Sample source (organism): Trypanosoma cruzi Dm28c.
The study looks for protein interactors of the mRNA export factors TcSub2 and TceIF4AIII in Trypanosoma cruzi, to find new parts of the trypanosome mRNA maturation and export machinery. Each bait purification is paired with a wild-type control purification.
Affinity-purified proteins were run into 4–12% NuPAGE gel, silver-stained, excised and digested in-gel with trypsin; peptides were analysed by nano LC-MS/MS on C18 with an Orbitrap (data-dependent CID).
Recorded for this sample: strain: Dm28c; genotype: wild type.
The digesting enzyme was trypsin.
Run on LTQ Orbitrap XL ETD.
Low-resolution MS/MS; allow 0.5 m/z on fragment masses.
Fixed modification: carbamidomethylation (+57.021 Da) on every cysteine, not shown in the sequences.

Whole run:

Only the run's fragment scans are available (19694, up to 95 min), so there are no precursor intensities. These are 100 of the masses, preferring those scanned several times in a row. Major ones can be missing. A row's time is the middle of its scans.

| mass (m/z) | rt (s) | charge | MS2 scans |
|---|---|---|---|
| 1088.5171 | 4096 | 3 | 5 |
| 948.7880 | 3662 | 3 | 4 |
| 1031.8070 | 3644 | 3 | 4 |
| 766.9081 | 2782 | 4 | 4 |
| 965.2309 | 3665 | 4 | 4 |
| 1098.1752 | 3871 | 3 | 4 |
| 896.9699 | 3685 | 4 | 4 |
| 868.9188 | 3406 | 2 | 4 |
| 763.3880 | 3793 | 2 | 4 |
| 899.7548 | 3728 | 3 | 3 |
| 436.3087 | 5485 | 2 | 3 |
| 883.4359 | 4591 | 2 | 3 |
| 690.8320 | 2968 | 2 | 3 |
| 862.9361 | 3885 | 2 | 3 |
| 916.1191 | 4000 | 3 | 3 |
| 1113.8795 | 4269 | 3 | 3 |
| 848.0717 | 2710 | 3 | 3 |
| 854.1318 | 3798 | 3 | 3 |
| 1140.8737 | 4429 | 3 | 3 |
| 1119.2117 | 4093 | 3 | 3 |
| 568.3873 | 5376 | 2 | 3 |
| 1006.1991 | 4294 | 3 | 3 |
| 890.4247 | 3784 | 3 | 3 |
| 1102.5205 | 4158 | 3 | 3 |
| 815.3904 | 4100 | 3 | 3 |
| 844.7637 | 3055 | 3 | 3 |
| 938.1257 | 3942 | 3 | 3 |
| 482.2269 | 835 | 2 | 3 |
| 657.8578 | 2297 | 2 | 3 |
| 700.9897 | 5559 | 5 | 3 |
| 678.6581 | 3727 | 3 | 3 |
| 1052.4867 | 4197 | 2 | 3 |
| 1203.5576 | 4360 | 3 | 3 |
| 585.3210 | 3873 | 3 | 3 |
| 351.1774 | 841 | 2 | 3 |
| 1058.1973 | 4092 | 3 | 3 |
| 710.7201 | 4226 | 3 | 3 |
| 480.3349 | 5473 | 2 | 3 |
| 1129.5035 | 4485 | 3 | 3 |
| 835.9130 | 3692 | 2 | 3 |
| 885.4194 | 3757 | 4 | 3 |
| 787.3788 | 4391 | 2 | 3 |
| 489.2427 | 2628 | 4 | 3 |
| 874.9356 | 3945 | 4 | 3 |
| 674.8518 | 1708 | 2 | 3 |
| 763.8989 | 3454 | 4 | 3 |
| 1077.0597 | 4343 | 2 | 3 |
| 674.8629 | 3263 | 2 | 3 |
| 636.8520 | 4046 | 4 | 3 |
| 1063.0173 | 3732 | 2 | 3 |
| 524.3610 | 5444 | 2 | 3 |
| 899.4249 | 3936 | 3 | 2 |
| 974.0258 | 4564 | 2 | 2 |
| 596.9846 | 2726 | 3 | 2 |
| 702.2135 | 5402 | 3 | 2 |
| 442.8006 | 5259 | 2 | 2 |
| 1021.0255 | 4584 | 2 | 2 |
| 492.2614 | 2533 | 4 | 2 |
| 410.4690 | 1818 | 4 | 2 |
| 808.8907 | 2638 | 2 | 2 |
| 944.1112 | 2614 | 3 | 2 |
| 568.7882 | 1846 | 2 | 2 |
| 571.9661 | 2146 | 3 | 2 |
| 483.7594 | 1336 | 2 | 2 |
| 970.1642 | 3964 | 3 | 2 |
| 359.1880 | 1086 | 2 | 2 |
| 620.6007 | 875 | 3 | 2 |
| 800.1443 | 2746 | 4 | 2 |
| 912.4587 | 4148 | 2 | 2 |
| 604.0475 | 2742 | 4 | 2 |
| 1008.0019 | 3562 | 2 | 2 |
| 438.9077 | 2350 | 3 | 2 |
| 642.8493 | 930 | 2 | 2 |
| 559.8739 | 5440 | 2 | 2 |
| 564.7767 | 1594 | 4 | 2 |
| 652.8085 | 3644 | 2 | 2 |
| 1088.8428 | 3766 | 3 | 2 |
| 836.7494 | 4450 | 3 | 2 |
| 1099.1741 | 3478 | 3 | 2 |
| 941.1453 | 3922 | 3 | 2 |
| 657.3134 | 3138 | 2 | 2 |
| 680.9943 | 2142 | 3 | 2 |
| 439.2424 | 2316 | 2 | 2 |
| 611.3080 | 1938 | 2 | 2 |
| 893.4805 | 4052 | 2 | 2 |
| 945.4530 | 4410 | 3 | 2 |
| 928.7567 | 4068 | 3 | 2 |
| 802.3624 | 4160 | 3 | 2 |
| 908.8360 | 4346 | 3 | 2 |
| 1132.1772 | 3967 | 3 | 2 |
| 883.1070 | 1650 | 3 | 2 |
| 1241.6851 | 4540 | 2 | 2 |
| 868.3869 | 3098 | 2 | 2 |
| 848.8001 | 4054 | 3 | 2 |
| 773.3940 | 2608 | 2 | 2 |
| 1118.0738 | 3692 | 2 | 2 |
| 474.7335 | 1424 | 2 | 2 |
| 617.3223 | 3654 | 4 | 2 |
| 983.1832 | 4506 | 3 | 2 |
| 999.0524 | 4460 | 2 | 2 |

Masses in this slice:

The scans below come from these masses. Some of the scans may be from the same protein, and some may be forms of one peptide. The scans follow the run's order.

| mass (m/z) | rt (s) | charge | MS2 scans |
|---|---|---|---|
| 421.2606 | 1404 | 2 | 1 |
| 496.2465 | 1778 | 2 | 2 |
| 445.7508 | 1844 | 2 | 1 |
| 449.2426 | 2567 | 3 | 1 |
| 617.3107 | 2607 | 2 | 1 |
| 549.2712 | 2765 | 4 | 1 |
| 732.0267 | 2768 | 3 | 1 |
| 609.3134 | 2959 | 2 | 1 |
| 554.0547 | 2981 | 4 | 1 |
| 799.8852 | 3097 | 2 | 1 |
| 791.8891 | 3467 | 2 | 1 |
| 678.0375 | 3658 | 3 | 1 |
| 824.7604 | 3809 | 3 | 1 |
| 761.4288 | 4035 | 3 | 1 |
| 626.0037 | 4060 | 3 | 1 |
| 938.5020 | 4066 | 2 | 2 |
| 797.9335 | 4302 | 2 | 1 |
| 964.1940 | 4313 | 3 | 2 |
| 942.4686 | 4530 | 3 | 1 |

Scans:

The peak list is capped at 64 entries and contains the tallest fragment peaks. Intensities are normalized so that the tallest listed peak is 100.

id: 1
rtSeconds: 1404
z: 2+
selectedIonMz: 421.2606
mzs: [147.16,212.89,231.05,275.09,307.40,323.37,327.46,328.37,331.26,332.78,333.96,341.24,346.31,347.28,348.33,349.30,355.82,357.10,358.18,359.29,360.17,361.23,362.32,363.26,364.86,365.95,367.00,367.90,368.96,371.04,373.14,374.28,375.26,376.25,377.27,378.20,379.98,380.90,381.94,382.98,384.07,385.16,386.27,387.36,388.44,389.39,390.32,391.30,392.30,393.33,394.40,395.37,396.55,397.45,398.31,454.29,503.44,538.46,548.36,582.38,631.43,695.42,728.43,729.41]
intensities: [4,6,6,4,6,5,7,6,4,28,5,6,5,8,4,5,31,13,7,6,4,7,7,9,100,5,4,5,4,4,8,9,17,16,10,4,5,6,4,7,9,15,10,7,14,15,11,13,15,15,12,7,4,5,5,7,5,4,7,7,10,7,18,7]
Ions assigned: 147.16 y1, 388.44 y3, 503.44 y4, 631.43 y5, 728.43 y6, 364.86 y6 2+, 454.29 b4, 695.42 b6, 355.82 y6-H2O 2+, 729.41 y6 isotope
Peptide: IPQDLKK (99%)

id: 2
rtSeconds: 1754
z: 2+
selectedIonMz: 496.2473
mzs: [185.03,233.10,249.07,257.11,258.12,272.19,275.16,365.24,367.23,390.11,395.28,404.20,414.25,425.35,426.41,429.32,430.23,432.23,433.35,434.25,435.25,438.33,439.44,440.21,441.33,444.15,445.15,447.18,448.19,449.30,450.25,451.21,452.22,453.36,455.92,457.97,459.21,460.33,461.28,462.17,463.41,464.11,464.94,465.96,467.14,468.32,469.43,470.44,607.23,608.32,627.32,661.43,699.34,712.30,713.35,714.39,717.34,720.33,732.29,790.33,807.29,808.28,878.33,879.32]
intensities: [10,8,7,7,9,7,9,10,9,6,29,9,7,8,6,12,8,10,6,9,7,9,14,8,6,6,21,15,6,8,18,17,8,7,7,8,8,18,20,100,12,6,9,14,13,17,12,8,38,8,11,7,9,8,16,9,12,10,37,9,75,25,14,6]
Ions assigned: 275.16 y2, 390.11 y3, 447.18 y4, 607.23 y5, 720.33 y6, 807.29 y7, 404.20 y7 2+, 878.33 y8, 185.03 b2, 272.19 b3, 717.34 b7, 257.11 y2-H2O, 258.12 y2-NH3, 790.33 y7-NH3, 367.23 b4-H2O, 699.34 b7-H2O, 448.19 y4 isotope, 608.32 y5 isotope, 808.28 y7 isotope, 879.32 y8 isotope
Peptide: IASLCGDQK (99%)

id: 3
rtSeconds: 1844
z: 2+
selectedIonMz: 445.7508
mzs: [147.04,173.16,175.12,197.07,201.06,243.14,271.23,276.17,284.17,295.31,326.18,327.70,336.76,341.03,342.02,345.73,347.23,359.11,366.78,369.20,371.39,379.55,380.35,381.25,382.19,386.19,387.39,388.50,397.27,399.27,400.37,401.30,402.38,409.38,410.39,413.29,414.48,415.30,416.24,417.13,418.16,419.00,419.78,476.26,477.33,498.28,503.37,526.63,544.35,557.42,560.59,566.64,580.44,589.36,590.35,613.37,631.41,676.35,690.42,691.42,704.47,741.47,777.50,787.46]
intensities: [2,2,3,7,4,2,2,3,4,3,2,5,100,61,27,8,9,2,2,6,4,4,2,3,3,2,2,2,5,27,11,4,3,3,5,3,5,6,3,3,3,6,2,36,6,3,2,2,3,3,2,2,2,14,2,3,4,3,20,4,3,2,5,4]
Ions assigned: 175.12 y1, 276.17 y2, 347.23 y3, 476.26 y4, 589.36 y5, 690.42 y6, 777.50 y7, 201.06 b2, 415.30 b4, 544.35 b5, 336.76 y6-H2O 2+, 284.17 b3-H2O, 397.27 b4-H2O, 173.16 a2, 477.33 y4 isotope, 590.35 y5 isotope, 691.42 y6 isotope
Peptide: LSTIEATR (99%)

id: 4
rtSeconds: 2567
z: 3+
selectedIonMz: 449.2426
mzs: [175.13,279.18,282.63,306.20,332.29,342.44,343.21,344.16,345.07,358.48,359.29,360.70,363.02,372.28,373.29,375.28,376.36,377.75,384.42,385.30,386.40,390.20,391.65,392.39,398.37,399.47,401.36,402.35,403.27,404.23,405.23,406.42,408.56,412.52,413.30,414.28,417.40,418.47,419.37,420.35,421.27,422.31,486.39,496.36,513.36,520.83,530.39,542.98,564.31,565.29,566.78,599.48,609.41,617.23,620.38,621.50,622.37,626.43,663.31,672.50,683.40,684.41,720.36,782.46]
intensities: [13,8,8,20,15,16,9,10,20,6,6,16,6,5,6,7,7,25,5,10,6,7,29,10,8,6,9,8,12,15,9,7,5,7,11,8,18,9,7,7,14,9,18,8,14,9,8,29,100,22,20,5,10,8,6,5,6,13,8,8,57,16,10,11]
Ions assigned: 175.13 y1, 306.20 y2, 564.31 y4, 282.63 y4 2+, 663.31 y5, 332.29 y5 2+, 720.36 y6, 360.70 y6 2+, 417.40 y7 2+, 398.37 b4, 513.36 b5, 626.43 b6, 683.40 b7, 342.44 b7 2+, 782.46 b8, 520.83 b10 2+, 496.36 b5-NH3, 609.41 y11 2+ or b6-NH3, 565.29 y4 isotope, 684.41 b7 isotope
Peptide: KVAVDLGVEEMR (99%)

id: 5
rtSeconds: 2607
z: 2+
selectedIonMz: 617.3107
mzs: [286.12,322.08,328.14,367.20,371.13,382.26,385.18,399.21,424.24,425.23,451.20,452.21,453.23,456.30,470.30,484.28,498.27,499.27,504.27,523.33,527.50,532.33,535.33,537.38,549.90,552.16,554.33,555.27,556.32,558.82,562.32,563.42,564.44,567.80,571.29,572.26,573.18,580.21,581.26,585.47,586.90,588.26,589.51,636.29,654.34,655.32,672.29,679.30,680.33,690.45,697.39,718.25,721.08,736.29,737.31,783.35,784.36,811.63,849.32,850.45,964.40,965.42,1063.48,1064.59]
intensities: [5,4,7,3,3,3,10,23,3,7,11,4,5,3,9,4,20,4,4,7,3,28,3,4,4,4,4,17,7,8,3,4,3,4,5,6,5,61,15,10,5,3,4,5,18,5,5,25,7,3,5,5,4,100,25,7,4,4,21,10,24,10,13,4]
Ions assigned: 322.08 y2, 451.20 y3, 580.21 y4, 679.30 y5, 736.29 y6, 849.32 y7, 964.40 y8, 1063.48 y9, 532.33 y9 2+, 385.18 b4, 498.27 b5, 555.27 b6, 654.34 b7, 783.35 b8, 718.25 y6-H2O, 367.20 b4-H2O, 636.29 b7-H2O, 470.30 a5, 452.21 y3 isotope, 499.27 b5 isotope, 556.32 b6 isotope, 581.26 y4 isotope, 655.32 b7 isotope, 680.33 y5 isotope, 737.31 y6 isotope, 784.36 b8 isotope, 850.45 y7 isotope, 965.42 y8 isotope, 1064.59 y9 isotope
Peptide: VAVDLGVEEM[Oxidation]R (99%)

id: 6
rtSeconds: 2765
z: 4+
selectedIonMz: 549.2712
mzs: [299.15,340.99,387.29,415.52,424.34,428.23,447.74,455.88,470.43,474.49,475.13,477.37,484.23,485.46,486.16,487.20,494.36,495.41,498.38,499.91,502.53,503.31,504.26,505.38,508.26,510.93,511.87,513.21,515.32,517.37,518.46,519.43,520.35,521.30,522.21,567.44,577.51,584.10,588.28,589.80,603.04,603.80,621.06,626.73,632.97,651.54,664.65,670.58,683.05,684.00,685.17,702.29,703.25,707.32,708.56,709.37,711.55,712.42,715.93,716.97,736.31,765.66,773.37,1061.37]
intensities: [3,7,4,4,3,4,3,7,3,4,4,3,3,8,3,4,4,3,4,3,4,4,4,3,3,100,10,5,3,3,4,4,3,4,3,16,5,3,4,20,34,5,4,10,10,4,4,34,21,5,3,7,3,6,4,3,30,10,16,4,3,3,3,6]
Ions assigned: 510.93 y8 2+, 567.44 y9 2+, 603.04 y10 2+, 683.05 y11 2+, 711.55 y12 2+, 589.80 y15 3+, 632.97 y16 3+, 670.58 y17 3+, 299.15 b3, 428.23 b4, 588.28 b5, 702.29 b6, 773.37 b7, 1061.37 b10, 703.25 b6 isotope
Peptide: ANLECNAGCAIPITHHFLR (99%)

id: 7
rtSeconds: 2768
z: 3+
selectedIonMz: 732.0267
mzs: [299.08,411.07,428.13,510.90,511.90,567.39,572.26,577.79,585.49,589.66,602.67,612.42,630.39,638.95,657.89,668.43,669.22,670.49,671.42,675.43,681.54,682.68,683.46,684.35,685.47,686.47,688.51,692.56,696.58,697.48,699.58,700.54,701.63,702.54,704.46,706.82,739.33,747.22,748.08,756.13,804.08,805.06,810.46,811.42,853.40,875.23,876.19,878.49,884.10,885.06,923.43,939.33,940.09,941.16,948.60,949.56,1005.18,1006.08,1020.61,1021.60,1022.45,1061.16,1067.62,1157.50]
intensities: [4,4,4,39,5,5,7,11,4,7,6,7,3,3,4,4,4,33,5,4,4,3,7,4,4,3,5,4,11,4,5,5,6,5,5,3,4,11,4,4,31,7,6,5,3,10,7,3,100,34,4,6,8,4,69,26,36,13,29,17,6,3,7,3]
The same neutral mass as scan 6, in a different charge state and at about the same time. Recurring here: that scan's b3, b4, y8 2+, y9 2+ and y17 3+.
Ions assigned: 572.26 y4, 810.46 y6, 923.43 y7, 1020.61 y8, 510.90 y8 2+, 567.39 y9 2+, 747.22 y13 2+, 804.08 y14 2+, 884.10 y15 2+, 948.60 y16 2+, 1005.18 y17 2+, 670.49 y17 3+, 299.08 b3, 428.13 b4, 875.23 y15-H2O 2+, 1021.60 y8 isotope
Peptide: ANLECNAGCAIPITHHFLR (99%)

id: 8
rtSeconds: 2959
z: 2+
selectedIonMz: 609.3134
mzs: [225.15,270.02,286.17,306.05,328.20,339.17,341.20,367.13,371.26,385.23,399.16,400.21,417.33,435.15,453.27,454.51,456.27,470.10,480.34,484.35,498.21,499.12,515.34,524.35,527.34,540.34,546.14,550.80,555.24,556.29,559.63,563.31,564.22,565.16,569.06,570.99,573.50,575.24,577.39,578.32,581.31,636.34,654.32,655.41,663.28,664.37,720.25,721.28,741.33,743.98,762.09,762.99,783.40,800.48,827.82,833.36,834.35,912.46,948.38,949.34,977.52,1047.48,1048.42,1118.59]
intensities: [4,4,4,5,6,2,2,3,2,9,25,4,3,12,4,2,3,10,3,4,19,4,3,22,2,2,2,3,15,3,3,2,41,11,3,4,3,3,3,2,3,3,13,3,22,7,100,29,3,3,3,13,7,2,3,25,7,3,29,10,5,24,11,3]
Against scan 5, this peptide measures about 15.99 Da lighter. Recurring here: that scan's b4, b5, b6, b7 and b8. Moved by the same mass: scan 5's y2 to 306.05, y3 to 435.15, y4 to 564.22, y5 to 663.28, y6 to 720.25.
Ions assigned: 306.05 y2, 435.15 y3, 564.22 y4, 663.28 y5, 720.25 y6, 833.36 y7, 948.38 y8, 1047.48 y9, 524.35 y9 2+, 1118.59 y10, 385.23 b4, 498.21 b5, 555.24 b6, 654.32 b7, 783.40 b8, 912.46 b9, 546.14 y4-H2O, 367.13 b4-H2O, 636.34 b7-H2O, 499.12 b5 isotope, 556.29 b6 isotope, 565.16 y4 isotope, 655.41 b7 isotope, 664.37 y5 isotope, 721.28 y6 isotope, 834.35 y7 isotope, 949.34 y8 isotope, 1048.42 y9 isotope
Peptide: VAVDLGVEEMR (99%)

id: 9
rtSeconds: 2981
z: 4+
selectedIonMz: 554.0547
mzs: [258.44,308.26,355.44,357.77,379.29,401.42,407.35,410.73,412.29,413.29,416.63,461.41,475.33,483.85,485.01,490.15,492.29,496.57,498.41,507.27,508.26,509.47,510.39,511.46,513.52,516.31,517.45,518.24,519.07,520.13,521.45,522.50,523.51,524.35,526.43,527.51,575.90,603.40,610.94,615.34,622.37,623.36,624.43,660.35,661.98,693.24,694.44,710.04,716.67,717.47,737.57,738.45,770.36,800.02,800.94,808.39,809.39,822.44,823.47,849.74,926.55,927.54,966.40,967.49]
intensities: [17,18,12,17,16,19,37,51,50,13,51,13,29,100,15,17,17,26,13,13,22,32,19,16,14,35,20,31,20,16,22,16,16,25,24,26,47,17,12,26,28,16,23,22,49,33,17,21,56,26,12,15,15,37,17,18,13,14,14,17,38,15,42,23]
Ions assigned: 770.36 y6, 966.40 y8, 483.85 y8 2+, 575.90 y10 2+, 800.02 y14 2+, 849.74 y15 2+, 379.29 b4, 516.31 b5, 615.34 b6, 308.26 b6 2+, 357.77 b7 2+, 407.35 b8 2+, 926.55 b9, 624.43 b12 2+, 416.63 b12 3+, 927.54 b9 isotope, 967.49 y8 isotope
Peptide: HAGIHVVVIHPSPVNTNFFK (99%)

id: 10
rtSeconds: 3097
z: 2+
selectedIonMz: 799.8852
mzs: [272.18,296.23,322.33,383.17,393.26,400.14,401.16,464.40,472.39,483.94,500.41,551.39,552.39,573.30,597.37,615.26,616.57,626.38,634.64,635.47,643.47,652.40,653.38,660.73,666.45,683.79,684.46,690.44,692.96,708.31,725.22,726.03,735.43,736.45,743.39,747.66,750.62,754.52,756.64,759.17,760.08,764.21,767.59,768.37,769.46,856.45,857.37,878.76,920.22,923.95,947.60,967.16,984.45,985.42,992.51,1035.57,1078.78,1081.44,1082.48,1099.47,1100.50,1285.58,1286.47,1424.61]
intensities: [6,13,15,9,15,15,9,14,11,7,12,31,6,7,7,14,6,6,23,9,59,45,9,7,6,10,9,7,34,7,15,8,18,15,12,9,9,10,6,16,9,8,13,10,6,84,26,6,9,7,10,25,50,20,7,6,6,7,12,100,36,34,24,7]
Ions assigned: 322.33 y2, 393.26 y3, 464.40 y4, 551.39 y5, 652.40 y6, 400.14 y7 2+, 856.45 y8, 984.45 y9, 1099.47 y10, 1285.58 y11, 643.47 y11 2+, 692.96 y12 2+, 500.41 b4, 615.26 b5, 743.39 b6, 947.60 b8, 1424.61 b13, 483.94 y9-H2O 2+, 1081.44 y10-H2O, 1082.48 y10-NH3, 296.23 b3-H2O, 597.37 b5-H2O, 472.39 a4, 552.39 y5 isotope, 653.38 y6 isotope, 857.37 y8 isotope, 985.42 y9 isotope, 1100.50 y10 isotope, 1286.47 y11 isotope
Peptide: LTVWDQGM[Oxidation]TSAAFR (99%)

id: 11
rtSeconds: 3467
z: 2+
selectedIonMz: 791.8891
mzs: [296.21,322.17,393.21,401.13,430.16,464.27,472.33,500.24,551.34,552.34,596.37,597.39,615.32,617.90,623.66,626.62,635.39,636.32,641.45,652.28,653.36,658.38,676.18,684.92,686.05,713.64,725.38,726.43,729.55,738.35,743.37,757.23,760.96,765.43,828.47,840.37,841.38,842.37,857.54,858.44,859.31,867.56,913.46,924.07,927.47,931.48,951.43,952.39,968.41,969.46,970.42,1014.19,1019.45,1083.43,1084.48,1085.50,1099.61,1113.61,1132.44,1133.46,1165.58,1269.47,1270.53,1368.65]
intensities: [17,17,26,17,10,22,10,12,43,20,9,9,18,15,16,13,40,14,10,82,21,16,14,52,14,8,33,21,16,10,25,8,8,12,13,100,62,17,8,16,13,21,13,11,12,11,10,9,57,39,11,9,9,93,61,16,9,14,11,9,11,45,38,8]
Against scan 10, this peptide measures about 15.99 Da lighter. Shared peaks include that scan's b4, b5, b6, y2, y3, y4, y5 and y6. Moved by the same mass: scan 10's b8 to 931.48, y8 to 840.37, y9 to 968.41, y10 to 1083.43, y11 to 1269.47.
Ions assigned: 322.17 y2, 393.21 y3, 464.27 y4, 551.34 y5, 652.28 y6, 840.37 y8, 968.41 y9, 1083.43 y10, 1269.47 y11, 635.39 y11 2+, 1368.65 y12, 684.92 y12 2+, 500.24 b4, 615.32 b5, 743.37 b6, 931.48 b8, 951.43 y9-NH3, 296.21 b3-H2O, 725.38 b6-H2O, 913.46 b8-H2O, 472.33 a4, 552.34 y5 isotope, 653.36 y6 isotope, 841.38 y8 isotope, 969.46 y9 isotope, 1084.48 y10 isotope, 1270.53 y11 isotope
Peptide: LTVWDQGMTSAAFR (99%)

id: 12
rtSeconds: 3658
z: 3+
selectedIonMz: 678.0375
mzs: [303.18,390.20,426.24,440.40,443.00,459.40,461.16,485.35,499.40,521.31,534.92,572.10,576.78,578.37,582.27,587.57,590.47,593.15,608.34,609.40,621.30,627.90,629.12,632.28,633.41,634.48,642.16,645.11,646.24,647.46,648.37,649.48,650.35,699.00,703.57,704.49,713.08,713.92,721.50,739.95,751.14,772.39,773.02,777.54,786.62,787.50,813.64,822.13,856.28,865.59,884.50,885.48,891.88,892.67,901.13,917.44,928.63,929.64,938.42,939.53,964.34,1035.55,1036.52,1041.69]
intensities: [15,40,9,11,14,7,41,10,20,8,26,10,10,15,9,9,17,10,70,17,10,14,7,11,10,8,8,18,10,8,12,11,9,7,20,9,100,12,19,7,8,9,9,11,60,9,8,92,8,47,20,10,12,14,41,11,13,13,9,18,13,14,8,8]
Ions assigned: 303.18 y3, 390.20 y4, 461.16 y5, 608.34 y6, 1035.55 y10, 938.42 y18 2+, 440.40 b4, 884.50 b8, 443.00 b8 2+, 499.40 b9 2+, 534.92 b10 2+, 713.08 b13 2+, 786.62 b14 2+, 822.13 b15 2+, 865.59 b16 2+, 901.13 b17 2+, 721.50 y7 or b7, 929.64 b18 2+ or y18-H2O 2+, 609.40 y6 isotope, 885.48 b8 isotope, 1036.52 y10 isotope
Peptide: RLVAPPSYIADQLFASAGR (99%)

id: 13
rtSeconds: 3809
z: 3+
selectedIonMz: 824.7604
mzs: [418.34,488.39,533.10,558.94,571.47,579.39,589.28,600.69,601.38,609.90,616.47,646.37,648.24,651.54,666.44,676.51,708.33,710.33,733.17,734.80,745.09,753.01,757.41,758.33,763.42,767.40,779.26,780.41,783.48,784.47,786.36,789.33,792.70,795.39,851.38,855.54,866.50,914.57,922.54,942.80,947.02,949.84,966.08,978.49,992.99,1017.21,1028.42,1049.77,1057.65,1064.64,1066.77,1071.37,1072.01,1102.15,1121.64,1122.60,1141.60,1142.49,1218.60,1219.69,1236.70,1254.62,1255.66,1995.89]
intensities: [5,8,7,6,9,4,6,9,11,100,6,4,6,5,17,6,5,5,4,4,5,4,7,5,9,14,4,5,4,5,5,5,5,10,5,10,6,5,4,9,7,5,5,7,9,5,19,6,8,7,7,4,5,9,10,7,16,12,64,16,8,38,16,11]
Ions assigned: 418.34 y4, 795.39 y7, 866.50 y8, 1064.64 y10, 1121.64 y11, 1218.60 y12, 609.90 y12 2+, 666.44 y13 2+, 855.54 y17 2+, 942.80 y19 2+, 992.99 y20 2+, 1066.77 y21 2+, 1102.15 y22 2+, 488.39 b5, 589.28 b6, 763.42 b8, 978.49 b11, 1141.60 b12, 571.47 b12 2+, 1254.62 b13, 1028.42 b21 2+, 767.40 y15-H2O 2+, 1057.65 y21-H2O 2+, 1236.70 b13-H2O, 1122.60 y11 isotope, 1142.49 b12 isotope, 1219.69 y12 isotope, 1255.66 b13 isotope
Peptide: GLVAFTSSSAGYLPGPTATLYSPSK (99%)

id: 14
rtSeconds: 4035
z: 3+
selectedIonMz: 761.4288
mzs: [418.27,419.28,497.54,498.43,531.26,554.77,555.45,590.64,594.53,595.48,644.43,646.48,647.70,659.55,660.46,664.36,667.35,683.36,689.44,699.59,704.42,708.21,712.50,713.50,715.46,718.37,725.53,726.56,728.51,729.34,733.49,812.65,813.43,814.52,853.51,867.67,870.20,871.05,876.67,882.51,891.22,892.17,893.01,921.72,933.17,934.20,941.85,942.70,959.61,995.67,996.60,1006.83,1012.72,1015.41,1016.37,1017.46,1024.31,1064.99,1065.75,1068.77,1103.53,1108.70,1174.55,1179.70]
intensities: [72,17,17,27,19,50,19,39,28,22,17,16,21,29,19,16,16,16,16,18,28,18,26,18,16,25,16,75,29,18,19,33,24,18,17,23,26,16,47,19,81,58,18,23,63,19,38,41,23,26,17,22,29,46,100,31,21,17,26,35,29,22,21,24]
Ions assigned: 418.27 y4, 531.26 y5, 659.55 y7, 959.61 y10, 1016.37 y11, 1103.53 y12, 1174.55 y13, 644.43 y14 2+, 882.51 b10, 995.67 b11, 1108.70 b12, 554.77 b12 2+, 1179.70 b13, 590.64 b13 2+, 812.65 b18 2+, 876.67 b20 2+, 933.17 b21 2+, 1068.77 b24 2+, 419.28 y4 isotope, 996.60 b11 isotope, 1017.46 y11 isotope
Peptide: IQGAVLAASALLASGDNAGAISLAK (90%)

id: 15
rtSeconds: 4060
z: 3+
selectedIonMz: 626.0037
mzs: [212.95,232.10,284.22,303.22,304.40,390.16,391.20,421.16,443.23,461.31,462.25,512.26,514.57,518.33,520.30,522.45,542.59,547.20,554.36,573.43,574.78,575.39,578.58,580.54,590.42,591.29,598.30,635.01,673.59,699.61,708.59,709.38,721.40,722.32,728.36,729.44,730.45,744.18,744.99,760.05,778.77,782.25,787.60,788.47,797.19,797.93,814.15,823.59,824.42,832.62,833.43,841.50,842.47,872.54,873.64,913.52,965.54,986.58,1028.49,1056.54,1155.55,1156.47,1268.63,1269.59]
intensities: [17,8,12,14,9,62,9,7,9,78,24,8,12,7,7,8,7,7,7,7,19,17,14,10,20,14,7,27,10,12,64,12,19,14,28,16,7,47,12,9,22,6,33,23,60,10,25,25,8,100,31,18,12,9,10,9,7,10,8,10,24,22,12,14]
Compared with scan 12, the neutral mass is about 156.10 Da lighter. The peaks in common include scan 12's y3, y4 and y5. Shifted by that mass, divided by the ion's charge: scan 12's b4 to 284.22 (b3 here), b8 to 728.36 (b7 here), b9 2+ to 421.16 (b8 2+ here), b13 2+ to 635.01 (b12 2+ here), b14 2+ to 708.59 (b13 2+ here).
Ions assigned: 232.10 y2, 303.22 y3, 390.16 y4, 461.31 y5, 721.40 y7, 518.33 y10 2+, 574.78 y11 2+, 797.19 y15 2+, 832.62 y16 2+, 284.22 b3, 728.36 b7, 841.50 b8, 421.16 b8 2+, 514.57 b10 2+, 1155.55 b11, 578.58 b11 2+, 1268.63 b12, 635.01 b12 2+, 708.59 b13 2+, 744.18 b14 2+, 787.60 b15 2+, 443.23 y5-H2O, 547.20 b6-H2O, 814.15 b16-H2O 2+, 391.20 y4 isotope, 462.25 y5 isotope, 729.44 b7 isotope, 842.47 b8 isotope
Peptide: LVAPPSYIADQLFASAGR (99%)

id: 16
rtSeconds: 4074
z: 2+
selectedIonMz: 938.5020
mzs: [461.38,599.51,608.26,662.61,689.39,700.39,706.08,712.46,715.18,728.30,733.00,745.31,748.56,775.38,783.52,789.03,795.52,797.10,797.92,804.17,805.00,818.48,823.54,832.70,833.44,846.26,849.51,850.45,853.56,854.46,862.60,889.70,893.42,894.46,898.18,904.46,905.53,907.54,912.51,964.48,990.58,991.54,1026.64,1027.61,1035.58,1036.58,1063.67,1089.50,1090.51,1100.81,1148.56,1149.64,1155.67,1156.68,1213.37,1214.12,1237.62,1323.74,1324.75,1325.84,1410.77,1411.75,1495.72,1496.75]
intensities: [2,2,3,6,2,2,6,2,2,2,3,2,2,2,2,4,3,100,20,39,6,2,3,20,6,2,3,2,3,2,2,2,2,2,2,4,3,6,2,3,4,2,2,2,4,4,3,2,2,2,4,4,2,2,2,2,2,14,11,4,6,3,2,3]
The same neutral mass as scan 15, at another charge and at about the same time. Shared peaks include scan 15's b7, b11, y15 2+ and y16 2+.
Ions assigned: 608.26 y6, 849.51 y8, 964.48 y9, 1035.58 y10, 1148.56 y11, 1495.72 y14, 748.56 y14 2+, 797.10 y15 2+, 832.70 y16 2+, 728.30 b7, 912.51 b9, 1027.61 b10, 1155.67 b11, 700.39 a7, 1149.64 y11 isotope
Peptide: LVAPPSYIADQLFASAGR (99%)

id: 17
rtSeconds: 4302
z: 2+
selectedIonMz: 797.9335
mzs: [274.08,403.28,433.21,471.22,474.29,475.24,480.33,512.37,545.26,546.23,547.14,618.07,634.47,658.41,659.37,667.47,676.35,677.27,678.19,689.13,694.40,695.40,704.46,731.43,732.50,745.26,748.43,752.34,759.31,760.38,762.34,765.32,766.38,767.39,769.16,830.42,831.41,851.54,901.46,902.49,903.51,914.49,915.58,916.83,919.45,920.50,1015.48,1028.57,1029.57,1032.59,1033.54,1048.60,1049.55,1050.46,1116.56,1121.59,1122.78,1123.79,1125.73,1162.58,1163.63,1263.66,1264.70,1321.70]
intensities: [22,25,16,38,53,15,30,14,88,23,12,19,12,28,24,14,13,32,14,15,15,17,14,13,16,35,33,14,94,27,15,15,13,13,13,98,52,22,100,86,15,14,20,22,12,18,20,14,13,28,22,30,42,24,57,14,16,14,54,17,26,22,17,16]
Ions assigned: 274.08 y2, 403.28 y3, 474.29 y4, 545.26 y5, 658.41 y6, 759.31 y7, 830.42 y8, 901.46 y9, 1048.60 y10, 1162.58 y11, 1263.66 y12, 689.13 y13 2+, 762.34 y14 2+, 433.21 b4, 694.40 b6, 765.32 b7, 1121.59 b11, 1321.70 b13, 676.35 b6-H2O, 677.27 b6-NH3, 919.45 b9-H2O, 920.50 b9-NH3, 1032.59 b10-H2O, 475.24 y4 isotope, 546.23 y5 isotope, 678.19 b6-NH3 isotope, 760.38 y7 isotope, 831.41 y8 isotope, 1264.70 y12 isotope
Peptide: AFLTNFAATIAAEVR (99%)

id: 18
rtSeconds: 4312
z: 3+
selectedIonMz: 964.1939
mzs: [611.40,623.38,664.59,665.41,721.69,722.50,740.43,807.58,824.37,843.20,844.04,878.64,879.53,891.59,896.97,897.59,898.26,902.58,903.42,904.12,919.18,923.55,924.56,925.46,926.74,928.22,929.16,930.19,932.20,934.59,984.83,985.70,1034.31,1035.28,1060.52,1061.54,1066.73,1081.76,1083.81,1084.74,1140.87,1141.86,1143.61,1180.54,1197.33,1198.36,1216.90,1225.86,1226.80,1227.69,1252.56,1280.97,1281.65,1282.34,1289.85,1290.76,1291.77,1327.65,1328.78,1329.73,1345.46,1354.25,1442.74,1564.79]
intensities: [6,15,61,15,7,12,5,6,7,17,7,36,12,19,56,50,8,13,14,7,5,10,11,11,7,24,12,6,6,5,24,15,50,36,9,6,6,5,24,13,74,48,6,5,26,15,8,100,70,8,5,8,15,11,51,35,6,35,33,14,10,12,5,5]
Ions assigned: 1060.52 y9, 1327.65 y12, 664.59 y12 2+, 1442.74 y13, 843.20 y15 2+, 878.64 y16 2+, 928.22 y17 2+, 1034.31 y19 2+, 1083.81 y20 2+, 1140.87 y21 2+, 1197.33 y22 2+, 1225.86 y23 2+, 1289.85 y24 2+, 926.74 y26 3+, 611.40 b6, 824.37 b8, 919.18 y17-H2O 2+, 1216.90 y23-H2O 2+, 807.58 b8-NH3, 923.55 y8 or b9, 984.83 b19 2+ or y18 2+, 1061.54 y9 isotope, 1328.78 y12 isotope
Peptide: LAQQGINVVLVALEDPGLHSTFAELQK (99%)

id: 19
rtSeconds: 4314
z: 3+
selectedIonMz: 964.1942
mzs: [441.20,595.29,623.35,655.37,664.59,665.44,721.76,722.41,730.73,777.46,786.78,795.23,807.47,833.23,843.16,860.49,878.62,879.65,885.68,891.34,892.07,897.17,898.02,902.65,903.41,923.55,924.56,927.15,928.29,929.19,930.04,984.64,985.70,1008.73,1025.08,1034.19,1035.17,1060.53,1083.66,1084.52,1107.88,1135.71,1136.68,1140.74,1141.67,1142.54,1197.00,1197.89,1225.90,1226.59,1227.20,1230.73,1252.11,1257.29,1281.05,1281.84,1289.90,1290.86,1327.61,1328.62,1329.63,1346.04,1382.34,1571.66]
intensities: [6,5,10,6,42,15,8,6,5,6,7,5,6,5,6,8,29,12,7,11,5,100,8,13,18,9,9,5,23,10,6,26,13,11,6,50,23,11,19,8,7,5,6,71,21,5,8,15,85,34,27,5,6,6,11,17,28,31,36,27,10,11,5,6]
Same precursor as scan 18 and at about the same time. Recurring here: scan 18's y15 2+, y16 2+, y17 2+, y19 2+, y20 2+, y21 2+, y23 2+ and y24 2+.
Ions assigned: 1060.53 y9, 1230.73 y11, 1327.61 y12, 664.59 y12 2+, 721.76 y13 2+, 1571.66 y14, 786.78 y14 2+, 843.16 y15 2+, 878.62 y16 2+, 928.29 y17 2+, 1034.19 y19 2+, 1083.66 y20 2+, 1140.74 y21 2+, 1225.90 y23 2+, 1289.90 y24 2+, 441.20 b4, 1135.71 b11, 1252.11 b24 2+, 777.46 y14-H2O 2+, 1025.08 y19-H2O 2+, 807.47 b8-NH3, 923.55 y8 or b9, 984.64 y18 2+ or b19 2+, 1328.62 y12 isotope
Peptide: LAQQGINVVLVALEDPGLHSTFAELQK (99%)

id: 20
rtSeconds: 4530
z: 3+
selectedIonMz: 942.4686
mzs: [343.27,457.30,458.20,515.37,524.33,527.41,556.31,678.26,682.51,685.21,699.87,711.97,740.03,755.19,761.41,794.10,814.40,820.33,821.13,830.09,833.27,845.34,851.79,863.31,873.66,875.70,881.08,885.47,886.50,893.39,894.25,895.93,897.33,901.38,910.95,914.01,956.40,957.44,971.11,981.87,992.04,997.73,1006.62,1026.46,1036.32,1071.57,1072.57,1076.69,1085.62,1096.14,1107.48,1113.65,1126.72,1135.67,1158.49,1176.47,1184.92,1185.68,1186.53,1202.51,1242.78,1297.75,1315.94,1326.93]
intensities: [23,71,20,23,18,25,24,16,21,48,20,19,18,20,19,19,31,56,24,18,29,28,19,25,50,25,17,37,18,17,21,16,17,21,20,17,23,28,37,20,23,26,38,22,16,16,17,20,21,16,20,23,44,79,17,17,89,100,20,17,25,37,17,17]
Ions assigned: 343.27 y3, 457.30 y4, 556.31 y5, 685.21 y6, 814.40 y7, 885.47 y8, 956.40 y9, 1085.62 y10, 1026.46 b11, 1113.65 b12, 1297.75 b14, 699.87 b15 2+, 820.33 b17 2+, 971.11 b20 2+, 1006.62 b21 2+, 1135.67 b23 2+, 1184.92 b24 2+, 997.73 b21-H2O 2+, 1126.72 b23-H2O 2+, 458.20 y4 isotope, 886.50 y8 isotope
Peptide: SPDGALNQTAASALTQLTEAAEEVNPAR (99%)

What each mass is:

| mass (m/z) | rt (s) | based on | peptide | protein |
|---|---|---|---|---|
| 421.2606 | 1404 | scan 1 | IPQDLKK | 3-ketoacyl-CoA reductase (V5BCN8) |
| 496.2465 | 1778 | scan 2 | IASLCGDQK | 3-ketoacyl-CoA reductase (V5BCN8) |
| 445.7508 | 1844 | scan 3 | LSTIEATR | 3-ketoacyl-CoA reductase (V5BCN8) |
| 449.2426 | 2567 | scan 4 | KVAVDLGVEEMR | 3-ketoacyl-CoA reductase (V5BCN8) |
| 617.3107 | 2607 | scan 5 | VAVDLGVEEM[Oxidation]R | 3-ketoacyl-CoA reductase (V5BCN8) |
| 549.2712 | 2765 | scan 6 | ANLECNAGCAIPITHHFLR | 3-ketoacyl-CoA reductase (V5BCN8) |
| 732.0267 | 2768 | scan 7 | ANLECNAGCAIPITHHFLR | 3-ketoacyl-CoA reductase (V5BCN8) |
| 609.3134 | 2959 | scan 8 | VAVDLGVEEMR | 3-ketoacyl-CoA reductase (V5BCN8) |
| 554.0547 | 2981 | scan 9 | HAGIHVVVIHPSPVNTNFFK | 3-ketoacyl-CoA reductase (V5BCN8) |
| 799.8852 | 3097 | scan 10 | LTVWDQGM[Oxidation]TSAAFR | 3-ketoacyl-CoA reductase (V5BCN8) |
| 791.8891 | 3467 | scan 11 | LTVWDQGMTSAAFR | 3-ketoacyl-CoA reductase (V5BCN8) |
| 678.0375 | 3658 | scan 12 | RLVAPPSYIADQLFASAGR | 3-ketoacyl-CoA reductase (V5BCN8) |
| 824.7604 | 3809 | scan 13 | GLVAFTSSSAGYLPGPTATLYSPSK | 3-ketoacyl-CoA reductase (V5BCN8) |
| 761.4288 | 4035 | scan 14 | IQGAVLAASALLASGDNAGAISLAK | Coatomer subunit epsilon (V5BJL5) |
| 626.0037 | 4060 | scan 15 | LVAPPSYIADQLFASAGR | 3-ketoacyl-CoA reductase (V5BCN8) |
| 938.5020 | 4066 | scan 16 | LVAPPSYIADQLFASAGR | 3-ketoacyl-CoA reductase (V5BCN8) |
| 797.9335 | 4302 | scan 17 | AFLTNFAATIAAEVR | 3-ketoacyl-CoA reductase (V5BCN8) |
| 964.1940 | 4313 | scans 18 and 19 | LAQQGINVVLVALEDPGLHSTFAELQK | 3-ketoacyl-CoA reductase (V5BCN8) |
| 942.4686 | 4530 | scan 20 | SPDGALNQTAASALTQLTEAAEEVNPAR | Coatomer subunit epsilon (V5BJL5) |

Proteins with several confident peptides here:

- Scans 1, 2, 3, 4, 5, 6, 7, 8, 9, 10, 11, 12, 13, 15, 16, 17, 18 and 19: 13 peptides of 3-ketoacyl-CoA reductase (TCDM_06071, V5BCN8). These scans cover residues 40-46, 70-96, 105-116, 155-173, 182-241, 247-287 and 305-313 of its 327 residues.
- Scans 14 and 20: 2 peptides of Coatomer subunit epsilon (TCDM_05074, V5BJL5). These scans cover residues 90-142 of its 324 residues.